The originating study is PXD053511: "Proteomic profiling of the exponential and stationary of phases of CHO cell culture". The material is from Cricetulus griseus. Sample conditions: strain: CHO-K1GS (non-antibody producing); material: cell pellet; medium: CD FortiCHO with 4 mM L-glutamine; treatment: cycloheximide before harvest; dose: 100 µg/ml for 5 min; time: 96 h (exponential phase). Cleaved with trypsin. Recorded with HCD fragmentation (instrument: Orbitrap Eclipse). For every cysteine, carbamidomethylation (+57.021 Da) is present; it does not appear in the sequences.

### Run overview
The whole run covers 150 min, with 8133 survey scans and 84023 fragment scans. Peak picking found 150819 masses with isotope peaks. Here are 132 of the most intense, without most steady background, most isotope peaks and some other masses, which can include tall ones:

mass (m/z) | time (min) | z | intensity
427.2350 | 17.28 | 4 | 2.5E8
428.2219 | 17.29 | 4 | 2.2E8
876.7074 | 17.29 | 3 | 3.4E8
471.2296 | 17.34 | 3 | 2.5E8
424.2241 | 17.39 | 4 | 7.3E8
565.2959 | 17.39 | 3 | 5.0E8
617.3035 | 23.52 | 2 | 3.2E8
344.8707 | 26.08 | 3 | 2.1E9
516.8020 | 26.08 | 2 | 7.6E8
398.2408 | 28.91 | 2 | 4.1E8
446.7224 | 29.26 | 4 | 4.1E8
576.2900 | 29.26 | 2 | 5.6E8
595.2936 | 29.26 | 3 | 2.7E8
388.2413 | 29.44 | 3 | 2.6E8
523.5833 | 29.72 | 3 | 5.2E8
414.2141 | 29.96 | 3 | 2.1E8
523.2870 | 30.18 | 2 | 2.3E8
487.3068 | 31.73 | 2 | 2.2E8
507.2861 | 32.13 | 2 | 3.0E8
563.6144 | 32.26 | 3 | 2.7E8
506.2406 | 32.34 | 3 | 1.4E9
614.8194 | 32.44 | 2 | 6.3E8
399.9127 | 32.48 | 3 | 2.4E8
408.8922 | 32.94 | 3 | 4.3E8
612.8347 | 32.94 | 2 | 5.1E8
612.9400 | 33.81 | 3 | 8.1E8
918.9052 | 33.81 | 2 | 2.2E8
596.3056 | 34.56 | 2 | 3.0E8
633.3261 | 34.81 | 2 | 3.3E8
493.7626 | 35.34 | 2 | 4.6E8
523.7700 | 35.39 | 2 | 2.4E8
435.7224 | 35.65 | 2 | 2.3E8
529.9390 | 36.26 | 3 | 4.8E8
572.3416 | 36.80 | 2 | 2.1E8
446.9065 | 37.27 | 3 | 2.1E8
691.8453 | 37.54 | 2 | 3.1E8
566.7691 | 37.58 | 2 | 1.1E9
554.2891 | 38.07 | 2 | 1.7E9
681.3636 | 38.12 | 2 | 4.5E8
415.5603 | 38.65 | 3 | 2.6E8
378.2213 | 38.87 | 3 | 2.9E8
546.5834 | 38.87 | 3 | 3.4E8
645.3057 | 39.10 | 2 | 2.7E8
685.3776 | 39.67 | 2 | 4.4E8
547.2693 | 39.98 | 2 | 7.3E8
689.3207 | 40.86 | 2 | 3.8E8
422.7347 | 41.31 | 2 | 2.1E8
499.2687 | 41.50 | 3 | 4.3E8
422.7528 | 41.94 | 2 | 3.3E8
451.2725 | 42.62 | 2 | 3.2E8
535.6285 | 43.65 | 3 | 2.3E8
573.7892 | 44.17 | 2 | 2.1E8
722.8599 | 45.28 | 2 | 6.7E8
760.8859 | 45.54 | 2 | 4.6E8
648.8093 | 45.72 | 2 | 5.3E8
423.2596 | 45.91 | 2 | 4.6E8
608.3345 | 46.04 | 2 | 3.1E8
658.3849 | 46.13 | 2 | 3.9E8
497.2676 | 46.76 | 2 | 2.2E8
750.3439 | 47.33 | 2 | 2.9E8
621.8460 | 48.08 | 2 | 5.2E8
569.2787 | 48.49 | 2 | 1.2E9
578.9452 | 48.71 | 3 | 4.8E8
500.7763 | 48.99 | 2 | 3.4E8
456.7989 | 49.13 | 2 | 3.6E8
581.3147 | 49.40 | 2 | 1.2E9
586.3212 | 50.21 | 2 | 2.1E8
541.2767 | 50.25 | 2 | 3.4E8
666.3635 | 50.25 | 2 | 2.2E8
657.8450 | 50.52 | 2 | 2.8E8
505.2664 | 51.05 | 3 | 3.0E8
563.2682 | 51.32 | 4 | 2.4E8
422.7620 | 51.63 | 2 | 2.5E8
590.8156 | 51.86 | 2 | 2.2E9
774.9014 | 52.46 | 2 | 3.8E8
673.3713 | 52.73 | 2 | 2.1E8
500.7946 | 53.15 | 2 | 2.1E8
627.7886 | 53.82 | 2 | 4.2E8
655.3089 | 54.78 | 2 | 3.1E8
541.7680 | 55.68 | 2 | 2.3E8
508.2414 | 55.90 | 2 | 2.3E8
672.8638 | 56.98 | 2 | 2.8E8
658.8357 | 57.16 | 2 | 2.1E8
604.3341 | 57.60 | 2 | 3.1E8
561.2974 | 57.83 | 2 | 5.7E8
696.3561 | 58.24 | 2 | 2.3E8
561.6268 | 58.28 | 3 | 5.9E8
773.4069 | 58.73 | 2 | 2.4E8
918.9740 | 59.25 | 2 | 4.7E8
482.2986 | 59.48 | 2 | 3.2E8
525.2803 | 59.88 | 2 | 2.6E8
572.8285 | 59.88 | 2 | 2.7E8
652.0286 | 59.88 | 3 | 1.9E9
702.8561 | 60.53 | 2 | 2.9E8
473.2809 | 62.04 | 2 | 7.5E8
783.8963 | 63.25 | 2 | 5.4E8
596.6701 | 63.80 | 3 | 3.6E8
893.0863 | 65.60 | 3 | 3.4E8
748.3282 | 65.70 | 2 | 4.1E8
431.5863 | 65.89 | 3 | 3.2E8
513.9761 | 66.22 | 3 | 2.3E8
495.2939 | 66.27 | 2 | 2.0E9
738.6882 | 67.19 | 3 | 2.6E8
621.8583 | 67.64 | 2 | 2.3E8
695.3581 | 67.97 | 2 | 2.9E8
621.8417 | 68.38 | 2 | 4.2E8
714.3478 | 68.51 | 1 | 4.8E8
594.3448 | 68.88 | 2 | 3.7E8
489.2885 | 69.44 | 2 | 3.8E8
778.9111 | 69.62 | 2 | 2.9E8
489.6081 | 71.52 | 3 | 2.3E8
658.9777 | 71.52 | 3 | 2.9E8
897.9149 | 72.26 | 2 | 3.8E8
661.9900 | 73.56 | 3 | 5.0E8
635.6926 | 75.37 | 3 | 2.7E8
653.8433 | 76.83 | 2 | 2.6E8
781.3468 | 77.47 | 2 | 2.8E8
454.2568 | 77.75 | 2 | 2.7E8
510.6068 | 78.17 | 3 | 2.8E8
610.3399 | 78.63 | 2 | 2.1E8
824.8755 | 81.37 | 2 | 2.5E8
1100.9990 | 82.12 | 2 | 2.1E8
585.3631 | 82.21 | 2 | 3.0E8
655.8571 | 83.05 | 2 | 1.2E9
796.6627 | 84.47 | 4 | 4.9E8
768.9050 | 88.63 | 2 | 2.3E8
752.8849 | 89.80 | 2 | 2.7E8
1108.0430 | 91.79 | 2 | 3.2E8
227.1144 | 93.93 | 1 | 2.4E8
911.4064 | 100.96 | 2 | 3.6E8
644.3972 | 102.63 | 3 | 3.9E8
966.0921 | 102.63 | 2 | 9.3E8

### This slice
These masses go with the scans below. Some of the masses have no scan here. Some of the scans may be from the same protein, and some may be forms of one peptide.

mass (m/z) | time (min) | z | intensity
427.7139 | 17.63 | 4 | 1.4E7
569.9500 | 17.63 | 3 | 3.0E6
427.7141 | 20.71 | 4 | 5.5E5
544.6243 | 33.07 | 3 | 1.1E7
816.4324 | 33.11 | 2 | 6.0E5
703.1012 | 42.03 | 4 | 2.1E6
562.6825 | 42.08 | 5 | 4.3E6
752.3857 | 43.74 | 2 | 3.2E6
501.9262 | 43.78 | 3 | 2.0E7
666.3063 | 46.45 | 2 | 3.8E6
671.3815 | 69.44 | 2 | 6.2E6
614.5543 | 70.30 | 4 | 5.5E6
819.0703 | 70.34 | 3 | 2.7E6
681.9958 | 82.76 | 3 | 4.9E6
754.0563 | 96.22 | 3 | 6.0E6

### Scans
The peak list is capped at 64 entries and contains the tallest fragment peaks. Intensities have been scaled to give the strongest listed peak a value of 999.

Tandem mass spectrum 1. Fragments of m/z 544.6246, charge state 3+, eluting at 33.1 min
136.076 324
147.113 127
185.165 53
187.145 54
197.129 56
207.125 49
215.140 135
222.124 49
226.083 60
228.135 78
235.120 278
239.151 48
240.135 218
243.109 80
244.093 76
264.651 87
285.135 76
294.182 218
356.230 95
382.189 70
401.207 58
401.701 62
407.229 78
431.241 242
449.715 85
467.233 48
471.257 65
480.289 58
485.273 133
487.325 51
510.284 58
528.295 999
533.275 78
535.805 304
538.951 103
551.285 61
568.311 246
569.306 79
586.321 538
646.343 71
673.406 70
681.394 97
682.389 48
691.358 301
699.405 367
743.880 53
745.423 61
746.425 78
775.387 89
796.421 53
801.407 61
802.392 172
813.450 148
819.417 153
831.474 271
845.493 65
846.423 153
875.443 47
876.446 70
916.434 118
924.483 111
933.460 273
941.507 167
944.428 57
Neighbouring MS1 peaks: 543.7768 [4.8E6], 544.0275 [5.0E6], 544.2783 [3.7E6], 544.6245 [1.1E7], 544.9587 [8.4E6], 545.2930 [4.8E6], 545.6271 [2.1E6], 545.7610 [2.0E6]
Putative IDs:
1) KQVETLNQYPHFK, probability 0.99
Protein: Epoxide hydrolase (LOC100758590, A0A8C2QP60)
Peak assignments:
136.076	immonium Y
147.113	y1+
187.145	internal TL-CO
197.129	internal TL-H2O
207.125	internal PH-CO
215.140	internal TL
228.135	internal QV
235.120	internal PH
239.151	b2-H2O+
240.135	b2-NH3+
243.109	internal NQ
264.651	y4++
285.135	internal HF
294.182	y2+
356.230	b3+
382.189	internal PHF
401.701	y6-NH3++
407.229	b7++
431.241	y3+
467.233	y7++
471.257	b8++
485.273	b4+
510.284	y4-H2O+
528.295	y4+
538.951	p-NH3+++
568.311	b5-H2O+
586.321	b5+
681.394	b6-H2O+
691.358	y5+
699.405	b6+
796.421	b7-NH3+
802.392	y6-NH3+
813.450	b7+
819.417	y6+
916.434	y7-NH3+
924.483	b8-NH3+
933.460	y7+
941.507	b8+

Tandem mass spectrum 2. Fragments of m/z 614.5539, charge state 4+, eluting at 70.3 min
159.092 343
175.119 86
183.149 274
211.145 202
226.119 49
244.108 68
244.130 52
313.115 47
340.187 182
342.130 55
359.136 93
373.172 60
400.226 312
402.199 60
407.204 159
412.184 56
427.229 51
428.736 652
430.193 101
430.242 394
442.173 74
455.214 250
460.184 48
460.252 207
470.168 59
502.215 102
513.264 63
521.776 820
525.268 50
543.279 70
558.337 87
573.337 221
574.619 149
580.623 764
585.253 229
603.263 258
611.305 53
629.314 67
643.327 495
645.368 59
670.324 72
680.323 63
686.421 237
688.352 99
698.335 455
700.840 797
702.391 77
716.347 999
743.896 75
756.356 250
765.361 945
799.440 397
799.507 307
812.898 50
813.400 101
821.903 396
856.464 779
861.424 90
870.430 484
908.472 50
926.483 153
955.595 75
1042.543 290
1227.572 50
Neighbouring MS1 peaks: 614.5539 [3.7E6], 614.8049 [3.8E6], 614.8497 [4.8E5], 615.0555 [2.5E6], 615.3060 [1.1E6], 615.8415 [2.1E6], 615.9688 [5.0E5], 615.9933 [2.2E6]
Putative IDs:
1) DKEETLPLEDGWWGPGSKPSAR, probability 0.99
Protein: Epoxide hydrolase (LOC100758590, A0A8C2QP60)
Peak assignments:
159.092	immonium W
175.119	y1+
183.149	internal LP-CO
211.145	internal LP
226.119	b2-H2O+
244.108	internal GW
244.130	b2+
340.187	internal PLE
359.136	internal DGW
373.172	b3+
400.226	y8++
407.204	b7++
428.736	y9++
430.242	y4+
455.214	internal PLED
502.215	b4+
513.264	y10-NH3++
521.776	y10++
558.337	y5+
580.623	y16+++
585.253	b5-H2O+
603.263	b5+
643.327	y12++
645.368	y6+
688.352	a6+
698.335	b6-H2O+
700.840	y13++
702.391	y7+
716.347	b6+
756.356	y14-H2O++
765.361	y14++
799.440	y8+
812.898	y15-H2O++
813.400	b7+
821.903	y15++
856.464	y9+
861.424	y16-H2O++
870.430	y16++
908.472	b8-H2O+
926.483	b8+
1042.543	y10+
1227.572	b11+

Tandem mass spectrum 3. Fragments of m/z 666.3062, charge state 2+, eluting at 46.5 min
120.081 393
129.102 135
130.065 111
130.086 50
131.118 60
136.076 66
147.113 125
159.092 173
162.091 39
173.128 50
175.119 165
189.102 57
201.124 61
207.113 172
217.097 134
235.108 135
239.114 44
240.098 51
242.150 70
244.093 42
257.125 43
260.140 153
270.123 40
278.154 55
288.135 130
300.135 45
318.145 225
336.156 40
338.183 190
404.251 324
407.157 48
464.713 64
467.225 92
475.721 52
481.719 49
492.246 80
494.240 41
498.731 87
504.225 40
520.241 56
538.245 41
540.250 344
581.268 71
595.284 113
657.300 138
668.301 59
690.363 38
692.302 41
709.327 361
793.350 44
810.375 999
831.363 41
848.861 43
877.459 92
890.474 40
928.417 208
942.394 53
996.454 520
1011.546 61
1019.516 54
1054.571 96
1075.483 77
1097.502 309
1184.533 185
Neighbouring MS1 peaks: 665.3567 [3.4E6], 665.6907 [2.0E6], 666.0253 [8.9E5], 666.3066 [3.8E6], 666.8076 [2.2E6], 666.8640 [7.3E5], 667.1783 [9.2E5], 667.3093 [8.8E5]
Putative IDs:
1) FSTWTNQEYR, probability 0.99
Protein: a variant or close relative of Epoxide hydrolase (LOC100758590, A0A8C2QP60)
Peak assignments:
120.081	immonium F
136.076	immonium Y
159.092	immonium W
175.119	y1+
207.113	a2+
217.097	b2-H2O+
235.108	b2+
260.140	internal TW-CO
270.123	internal TW-H2O
288.135	internal TW
318.145	b3-H2O+
336.156	b3+
338.183	y2+
467.225	y3+
498.731	y7++
504.225	b4-H2O+
540.250	y8-H2O++
595.284	y4+
657.300	p-H2O++
692.302	y5-NH3+
709.327	y5+
793.350	y6-NH3+
810.375	y6+
996.454	y7+
1097.502	y8+
1184.533	y9+

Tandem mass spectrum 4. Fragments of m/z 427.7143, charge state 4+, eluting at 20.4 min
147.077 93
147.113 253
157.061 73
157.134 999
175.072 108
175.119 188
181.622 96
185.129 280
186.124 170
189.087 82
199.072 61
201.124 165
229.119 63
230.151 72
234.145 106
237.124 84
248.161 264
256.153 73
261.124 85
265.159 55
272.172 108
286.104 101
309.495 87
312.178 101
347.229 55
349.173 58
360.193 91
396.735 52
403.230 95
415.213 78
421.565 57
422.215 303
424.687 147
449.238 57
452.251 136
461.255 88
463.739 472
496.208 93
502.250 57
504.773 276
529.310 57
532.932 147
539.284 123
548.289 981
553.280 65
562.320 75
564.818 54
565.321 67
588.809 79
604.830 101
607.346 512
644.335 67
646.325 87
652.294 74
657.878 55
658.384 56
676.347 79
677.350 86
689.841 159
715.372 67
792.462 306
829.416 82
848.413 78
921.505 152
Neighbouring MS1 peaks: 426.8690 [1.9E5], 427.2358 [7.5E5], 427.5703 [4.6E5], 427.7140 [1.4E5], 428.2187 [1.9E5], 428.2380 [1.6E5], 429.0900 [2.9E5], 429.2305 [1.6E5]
Putative IDs:
1) VETSDEEIKDLHHR, probability 0.90
Protein: Epoxide hydrolase (LOC100758590, A0A8C2QP60)
Peak assignments:
175.119	y1+
201.124	a2+
229.119	b2+
312.178	y2+
403.230	y6++
449.238	y3+
562.320	y4+
588.809	y9++
646.325	y10++
677.350	y5+
689.841	y11++
Likely co-fragmented peptide: ALSSEGKPYVTK, 3+, precursor 427.24. Ions: y1+ 147.113, b2+ 185.129, y2+ 248.161, y3+ 347.229, y5+ 607.346, y7+ 792.462, y8+ 921.505

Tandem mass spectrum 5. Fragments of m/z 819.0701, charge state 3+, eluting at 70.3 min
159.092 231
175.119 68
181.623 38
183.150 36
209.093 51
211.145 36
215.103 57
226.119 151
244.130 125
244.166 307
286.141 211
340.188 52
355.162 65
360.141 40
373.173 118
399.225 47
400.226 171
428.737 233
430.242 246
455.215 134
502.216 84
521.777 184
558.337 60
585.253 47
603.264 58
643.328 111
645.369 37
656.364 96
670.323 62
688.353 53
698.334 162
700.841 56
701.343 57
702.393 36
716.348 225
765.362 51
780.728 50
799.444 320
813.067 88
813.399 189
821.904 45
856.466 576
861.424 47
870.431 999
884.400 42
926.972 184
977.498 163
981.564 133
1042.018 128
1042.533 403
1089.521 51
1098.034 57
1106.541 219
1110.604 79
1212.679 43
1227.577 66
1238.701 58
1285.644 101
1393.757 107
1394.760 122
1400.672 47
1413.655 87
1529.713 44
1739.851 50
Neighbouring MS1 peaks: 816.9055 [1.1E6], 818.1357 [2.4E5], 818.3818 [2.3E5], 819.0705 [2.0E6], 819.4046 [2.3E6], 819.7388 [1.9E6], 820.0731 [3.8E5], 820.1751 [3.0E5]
The same neutral mass as scan 2, in a different charge state and at about the same time. The peaks in common include that scan's y9+, y9++, y10++, y12++, y13++, y14++, y15++ and y16++.
Putative IDs:
1) DKEETLPLEDGWWGPGSKPSAR, probability 0.99
Protein: Epoxide hydrolase (LOC100758590, A0A8C2QP60)
Peak assignments:
159.092	immonium W
175.119	y1+
183.150	internal LP-CO
211.145	internal LP
226.119	b2-H2O+
244.130	b2+
340.188	internal PLE
355.162	b3-H2O+
360.141	internal EET
373.173	b3+
400.226	y8++
428.737	y9++
430.242	y4+
455.215	internal PLED
502.216	b4+
521.777	y10++
558.337	y5+
585.253	b5-H2O+
603.264	b5+
643.328	y12++
645.369	y6+
688.353	a6+
698.334	b6-H2O+
700.841	y13++
701.343	y13++ 13C
702.393	y7+
716.348	b6+
765.362	y14++
780.728	y21+++
799.444	y8+
813.067	p-H2O+++
813.399	b7+
821.904	y15++
856.466	y9+
861.424	y16-H2O++
870.431	y16++
926.972	y17++
977.498	y18++
1042.018	y19++
1098.034	y20-NH3++
1106.541	y20++
1227.577	b11+
1285.644	y12+
1400.672	y13+
1413.655	b12+
1529.713	y14+
1739.851	y16+
Likely co-fragmented peptide: DVAIKEPLVDVVDPK, 2+, precursor 818.96. Ions: b2+ 215.103, y2+ 244.166, b3+ 286.141, b4+ 399.225, b6+ 656.364, y9+ 981.564, y10+ 1110.604, y11+ 1238.701, b13+ 1393.757

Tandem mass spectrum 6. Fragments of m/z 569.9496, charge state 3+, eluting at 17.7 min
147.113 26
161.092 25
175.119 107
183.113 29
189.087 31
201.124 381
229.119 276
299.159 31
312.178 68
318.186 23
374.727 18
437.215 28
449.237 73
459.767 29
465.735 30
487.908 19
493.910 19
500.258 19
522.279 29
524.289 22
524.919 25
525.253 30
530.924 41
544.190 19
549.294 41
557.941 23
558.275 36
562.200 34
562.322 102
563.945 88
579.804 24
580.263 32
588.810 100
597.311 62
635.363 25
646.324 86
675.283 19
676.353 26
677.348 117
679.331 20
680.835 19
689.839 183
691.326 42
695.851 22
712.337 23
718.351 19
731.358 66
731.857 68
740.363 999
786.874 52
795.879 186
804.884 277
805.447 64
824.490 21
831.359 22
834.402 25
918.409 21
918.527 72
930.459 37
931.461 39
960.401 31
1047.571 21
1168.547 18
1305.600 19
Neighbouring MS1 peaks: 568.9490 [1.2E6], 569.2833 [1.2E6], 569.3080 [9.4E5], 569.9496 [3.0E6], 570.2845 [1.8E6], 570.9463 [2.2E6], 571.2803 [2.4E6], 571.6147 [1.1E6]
The same neutral mass as scan 4, at another charge, but 3 min earlier. Shared peaks include that scan's y1+, y2+, y3+, y4+, y5+, y9++, y10++ and y11++.
Putative IDs:
1) VETSDEEIKDLHHR, probability 0.99
Protein: Epoxide hydrolase (LOC100758590, A0A8C2QP60)
Peak assignments:
161.092	internal TS-CO
175.119	y1+
189.087	internal TS
201.124	a2+
229.119	b2+
312.178	y2+
449.237	y3+
459.767	y7++
493.910	y12+++
524.289	y8++
562.322	y4+
563.945	p-H2O+++
579.804	y9-H2O++
588.810	y9++
646.324	y10++
677.348	y5+
680.835	y11-H2O++
689.839	y11++
731.358	y12-H2O++
731.857	y12-NH3++
740.363	y12++
795.879	y13-H2O++
804.884	y13++
805.447	y6+
918.527	y7+
1047.571	y8+

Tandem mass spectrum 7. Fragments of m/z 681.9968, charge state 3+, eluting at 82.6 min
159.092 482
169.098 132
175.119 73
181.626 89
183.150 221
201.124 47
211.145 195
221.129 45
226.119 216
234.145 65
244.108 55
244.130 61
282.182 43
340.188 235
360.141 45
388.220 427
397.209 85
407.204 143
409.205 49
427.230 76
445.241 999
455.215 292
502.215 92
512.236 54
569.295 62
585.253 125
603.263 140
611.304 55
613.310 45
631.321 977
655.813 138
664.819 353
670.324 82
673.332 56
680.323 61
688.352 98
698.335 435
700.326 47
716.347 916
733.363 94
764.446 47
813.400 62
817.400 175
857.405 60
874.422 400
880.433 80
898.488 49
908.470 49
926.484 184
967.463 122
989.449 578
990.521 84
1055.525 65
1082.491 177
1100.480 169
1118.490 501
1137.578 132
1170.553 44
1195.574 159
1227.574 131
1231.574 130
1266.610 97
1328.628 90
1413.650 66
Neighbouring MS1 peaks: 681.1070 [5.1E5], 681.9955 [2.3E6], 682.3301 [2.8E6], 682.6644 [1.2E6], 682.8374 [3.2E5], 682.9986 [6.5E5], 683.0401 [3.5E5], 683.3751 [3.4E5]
Relative to scan 2, the neutral mass is about 411.22 Da lighter. The peaks in common include that scan's b2+, b4+, b5+, b6+, b7+, b7++, b8+ and b11+. Shifted by that mass, divided by the ion's charge: that scan's y6+ to 234.145 (y2+ here), y8+ to 388.220 (y4+ here), y9+ to 445.241 (y5+ here), y10+ to 631.321 (y6+ here), y16++ to 664.819 (y12++ here).
Putative IDs:
1) DKEETLPLEDGWWGPGSK, probability 0.99
Protein: Epoxide hydrolase (LOC100758590, A0A8C2QP60)
Peak assignments:
159.092	immonium W
183.150	internal LP-CO
211.145	internal LP
226.119	b2-H2O+
234.145	y2+
244.108	internal GW
244.130	b2+
340.188	internal PLE
360.141	internal EET
388.220	y4+
407.204	b7++
409.205	y7++
427.230	y5-H2O+
445.241	y5+
455.215	internal PLED
502.215	b4+
512.236	internal PLEDG
585.253	b5-H2O+
603.263	b5+
613.310	y6-H2O+
631.321	y6+
655.813	y12-H2O++
664.819	y12++
688.352	a6+
698.335	b6-H2O+
716.347	b6+
813.400	b7+
817.400	y7+
874.422	y8+
898.488	a8+
908.470	b8-H2O+
926.484	b8+
989.449	y9+
1055.525	b9+
1100.480	y10-H2O+
1118.490	y10+
1170.553	b10+
1227.574	b11+
1231.574	y11+
1328.628	y12+
1413.650	b12+

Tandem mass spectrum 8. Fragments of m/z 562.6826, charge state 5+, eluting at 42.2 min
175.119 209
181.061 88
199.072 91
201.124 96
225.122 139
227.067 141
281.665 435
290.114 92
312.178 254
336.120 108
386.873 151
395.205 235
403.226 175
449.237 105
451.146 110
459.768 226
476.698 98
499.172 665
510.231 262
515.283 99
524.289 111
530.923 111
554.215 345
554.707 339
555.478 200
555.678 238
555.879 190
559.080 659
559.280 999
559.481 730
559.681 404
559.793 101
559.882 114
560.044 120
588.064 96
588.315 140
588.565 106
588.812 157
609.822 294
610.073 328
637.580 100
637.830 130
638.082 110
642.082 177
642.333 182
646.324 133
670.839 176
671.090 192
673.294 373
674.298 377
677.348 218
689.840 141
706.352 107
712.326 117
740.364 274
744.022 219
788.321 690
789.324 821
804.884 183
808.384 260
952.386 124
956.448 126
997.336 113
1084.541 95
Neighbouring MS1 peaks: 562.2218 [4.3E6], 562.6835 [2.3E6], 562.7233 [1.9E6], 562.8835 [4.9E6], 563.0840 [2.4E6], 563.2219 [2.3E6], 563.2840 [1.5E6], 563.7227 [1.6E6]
Against scan 4, this peptide measures about 1101.55 Da heavier. Shared peaks include scan 4's y1+, y2+, y3+, y5+, y6++, y9++, y10++ and y11++.
Putative IDs:
1) EDESIRPFKVETSDEEIKDLHHR, probability 0.99
Protein: Epoxide hydrolase (LOC100758590, A0A8C2QP60)
Peak assignments:
175.119	y1+
225.122	y3++
227.067	b2-H2O+
281.665	y4++
312.178	y2+
403.226	y6++
449.237	y3+
459.768	y7++
515.283	y8-H2O++
524.289	y8++
559.080	p-H2O^5
559.280	p-NH3^5
559.481	p-NH3^5 13C
559.681	p-NH3^5 13C2
559.882	p-NH3^5 13C3
588.812	y9++
646.324	y10++
677.348	y5+
689.840	y11++
712.326	b6-H2O+
740.364	y12++
804.884	y13++
808.384	b14-H2O++
956.448	b8-H2O+
1084.541	b9-H2O+
Likely co-fragmented peptide: DGYDYDGYR, 2+, precursor 562.22. Ions: b3+ 336.120, y3+ 395.205, b4+ 451.146, y4+ 510.231, y5+ 673.294, y6+ 788.321

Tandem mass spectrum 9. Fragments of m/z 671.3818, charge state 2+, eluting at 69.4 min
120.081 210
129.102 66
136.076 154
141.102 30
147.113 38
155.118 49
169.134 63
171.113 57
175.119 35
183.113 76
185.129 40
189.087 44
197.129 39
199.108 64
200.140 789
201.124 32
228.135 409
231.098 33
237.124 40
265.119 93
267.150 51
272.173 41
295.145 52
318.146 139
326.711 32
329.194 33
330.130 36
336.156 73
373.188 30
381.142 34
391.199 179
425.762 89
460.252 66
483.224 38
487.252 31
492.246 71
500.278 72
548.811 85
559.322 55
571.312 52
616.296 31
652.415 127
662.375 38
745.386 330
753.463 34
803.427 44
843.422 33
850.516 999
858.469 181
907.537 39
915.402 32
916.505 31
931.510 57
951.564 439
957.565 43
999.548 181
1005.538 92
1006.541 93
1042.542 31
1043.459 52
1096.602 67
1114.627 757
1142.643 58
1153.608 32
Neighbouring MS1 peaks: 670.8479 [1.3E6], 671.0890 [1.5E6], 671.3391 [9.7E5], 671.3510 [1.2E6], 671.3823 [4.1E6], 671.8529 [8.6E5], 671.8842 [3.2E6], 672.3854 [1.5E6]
Putative IDs:
1) NIYTPTPLLGPR, probability 0.99
Protein: a variant or close relative of Epoxide hydrolase (LOC100758590, A0A8C2QP60)
Peak assignments:
136.076	immonium Y
171.113	internal LG
175.119	y1+
199.108	internal TP
200.140	a2+
228.135	b2+
237.124	internal YT-CO
265.119	internal YT
272.173	y2+
326.711	y6++
329.194	y3+
373.188	b3-H2O+
391.199	b3+
425.762	y8++
492.246	b4+
548.811	y10-H2O++
652.415	y6+
662.375	p-H2O++
753.463	y7+
850.516	y8+
951.564	y9+
1114.627	y10+
Likely co-fragmented peptide: VWAHYEEQPVEEALPVLEEKER, 4+, precursor 670.84. Ions: y6+ 803.427, b7+ 915.402, y8+ 999.548, b8+ 1043.459

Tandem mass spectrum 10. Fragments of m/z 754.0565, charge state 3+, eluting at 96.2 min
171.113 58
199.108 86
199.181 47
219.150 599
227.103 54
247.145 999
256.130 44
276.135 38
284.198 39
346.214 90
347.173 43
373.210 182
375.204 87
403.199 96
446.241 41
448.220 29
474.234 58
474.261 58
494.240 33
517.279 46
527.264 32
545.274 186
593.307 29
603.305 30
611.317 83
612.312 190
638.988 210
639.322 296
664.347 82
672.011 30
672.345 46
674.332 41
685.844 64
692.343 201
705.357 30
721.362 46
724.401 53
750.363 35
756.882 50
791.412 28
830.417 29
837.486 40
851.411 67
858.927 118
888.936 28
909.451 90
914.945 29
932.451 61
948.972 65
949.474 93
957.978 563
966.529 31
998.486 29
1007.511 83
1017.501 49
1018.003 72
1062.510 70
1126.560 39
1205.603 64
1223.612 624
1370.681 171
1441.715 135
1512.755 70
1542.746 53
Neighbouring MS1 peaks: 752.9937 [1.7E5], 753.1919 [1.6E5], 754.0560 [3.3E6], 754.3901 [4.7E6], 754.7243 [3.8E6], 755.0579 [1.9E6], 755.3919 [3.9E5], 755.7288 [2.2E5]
Putative IDs:
1) VFVPTGFAAFPCELLHTPEK, probability 0.99
Protein: a variant or close relative of Epoxide hydrolase (LOC100758590, A0A8C2QP60)
Peak assignments:
171.113	internal PT-CO
199.108	internal PT
219.150	a2+
227.103	internal PE
247.145	b2+
256.130	internal PTG
276.135	internal GFA
346.214	b3+
347.173	internal GFAA
373.210	y3+
403.199	internal PTGF
474.234	internal PTGFA
474.261	y4+
545.274	internal PTGFAA
593.307	y5-H2O+
603.305	y10-H2O++
611.317	y5+
612.312	y10++
638.988	y17+++
639.322	y17+++ 13C
672.011	y18+++
672.345	y18+++ 13C
685.844	y11++
721.362	y12++
724.401	y6+
750.363	internal PCELLH
756.882	y13++
830.417	y14++
837.486	y7+
858.927	y15++
909.451	y16++
948.972	y17-H2O++
949.474	y17-H2O++ 13C
957.978	y17++
966.529	y8+
1007.511	y18++
1126.560	y9+
1205.603	y10-H2O+
1223.612	y10+
1370.681	y11+
1441.715	y12+
1512.755	y13+

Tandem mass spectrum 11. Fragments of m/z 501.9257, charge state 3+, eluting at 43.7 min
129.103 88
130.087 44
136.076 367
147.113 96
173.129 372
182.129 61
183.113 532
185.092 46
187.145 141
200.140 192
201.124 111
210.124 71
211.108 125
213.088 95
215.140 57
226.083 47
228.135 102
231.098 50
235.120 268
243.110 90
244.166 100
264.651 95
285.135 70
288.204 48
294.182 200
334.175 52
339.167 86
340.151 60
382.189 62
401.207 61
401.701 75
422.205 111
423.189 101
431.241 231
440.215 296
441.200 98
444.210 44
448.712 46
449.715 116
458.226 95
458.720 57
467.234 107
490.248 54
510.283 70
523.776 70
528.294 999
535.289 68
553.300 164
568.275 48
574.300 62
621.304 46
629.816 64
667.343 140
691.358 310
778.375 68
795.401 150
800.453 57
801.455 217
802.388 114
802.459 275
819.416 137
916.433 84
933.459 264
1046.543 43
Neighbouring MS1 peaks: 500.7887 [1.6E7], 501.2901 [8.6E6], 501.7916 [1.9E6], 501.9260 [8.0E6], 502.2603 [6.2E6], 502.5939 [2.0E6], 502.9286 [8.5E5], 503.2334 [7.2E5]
Against scan 1, the neutral mass is about 128.10 Da lighter. Recurring here: scan 1's y2+, y3+, y4+, y4++, y5+, y6+, y7+ and y7++. Moved by the same mass: scan 1's b3+ to 228.135 (b2+ here), b5+ to 458.226 (b4+ here).
Putative IDs:
1) QVETLNQYPHFK, probability 0.99
Protein: Epoxide hydrolase (LOC100758590, A0A8C2QP60)
Peak assignments:
129.103	y1-H2O+
130.087	y1-NH3+
136.076	immonium Y
147.113	y1+
187.145	internal TL-CO
200.140	a2+
210.124	b2-H2O+
211.108	b2-NH3+
213.088	internal ET-H2O
215.140	internal TL
228.135	b2+
231.098	internal ET
235.120	internal PH
243.110	internal NQ
264.651	y4++
285.135	internal HF
294.182	y2+
339.167	b3-H2O+
340.151	b3-NH3+
382.189	internal PHF
401.701	y6-NH3++
431.241	y3+
440.215	b4-H2O+
441.200	b4-NH3+
458.226	b4+
458.720	y7-NH3++
467.234	y7++
510.283	y4-H2O+
523.776	y8++
528.294	y4+
553.300	b5-H2O+
574.300	y9++
629.816	y10-H2O++
667.343	b6-H2O+
691.358	y5+
795.401	b7-H2O+
802.388	y6-NH3+
819.416	y6+
916.433	y7-NH3+
933.459	y7+
1046.543	y8+

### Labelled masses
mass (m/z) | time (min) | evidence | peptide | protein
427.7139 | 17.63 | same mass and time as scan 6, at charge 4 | VETSDEEIKDLHHR | Epoxide hydrolase (A0A8C2QP60)
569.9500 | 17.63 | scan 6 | VETSDEEIKDLHHR | Epoxide hydrolase (A0A8C2QP60)
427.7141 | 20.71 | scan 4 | VETSDEEIKDLHHR | Epoxide hydrolase (A0A8C2QP60)
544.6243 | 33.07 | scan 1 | KQVETLNQYPHFK | Epoxide hydrolase (A0A8C2QP60)
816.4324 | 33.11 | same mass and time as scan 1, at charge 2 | KQVETLNQYPHFK | Epoxide hydrolase (A0A8C2QP60)
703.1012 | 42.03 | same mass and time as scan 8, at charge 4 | EDESIRPFKVETSDEEIKDLHHR | Epoxide hydrolase (A0A8C2QP60)
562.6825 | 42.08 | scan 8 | EDESIRPFKVETSDEEIKDLHHR | Epoxide hydrolase (A0A8C2QP60)
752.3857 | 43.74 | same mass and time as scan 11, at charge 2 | QVETLNQYPHFK | Epoxide hydrolase (A0A8C2QP60)
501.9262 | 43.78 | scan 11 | QVETLNQYPHFK | Epoxide hydrolase (A0A8C2QP60)
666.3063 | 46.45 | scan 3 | FSTWTNQEYR | a variant or close relative of Epoxide hydrolase (A0A8C2QP60)
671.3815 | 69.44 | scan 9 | NIYTPTPLLGPR | a variant or close relative of Epoxide hydrolase (A0A8C2QP60)
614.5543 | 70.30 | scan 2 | DKEETLPLEDGWWGPGSKPSAR | Epoxide hydrolase (A0A8C2QP60)
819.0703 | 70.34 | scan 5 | DKEETLPLEDGWWGPGSKPSAR | Epoxide hydrolase (A0A8C2QP60)
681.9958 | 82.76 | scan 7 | DKEETLPLEDGWWGPGSK | Epoxide hydrolase (A0A8C2QP60)
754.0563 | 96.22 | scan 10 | VFVPTGFAAFPCELLHTPEK | a variant or close relative of Epoxide hydrolase (A0A8C2QP60)

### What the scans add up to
- Scans 1, 2, 3, 4, 5, 6, 7, 8, 9, 10 and 11: 9 peptides of Epoxide hydrolase (LOC100758590, A0A8C2QP60) or of its close relatives.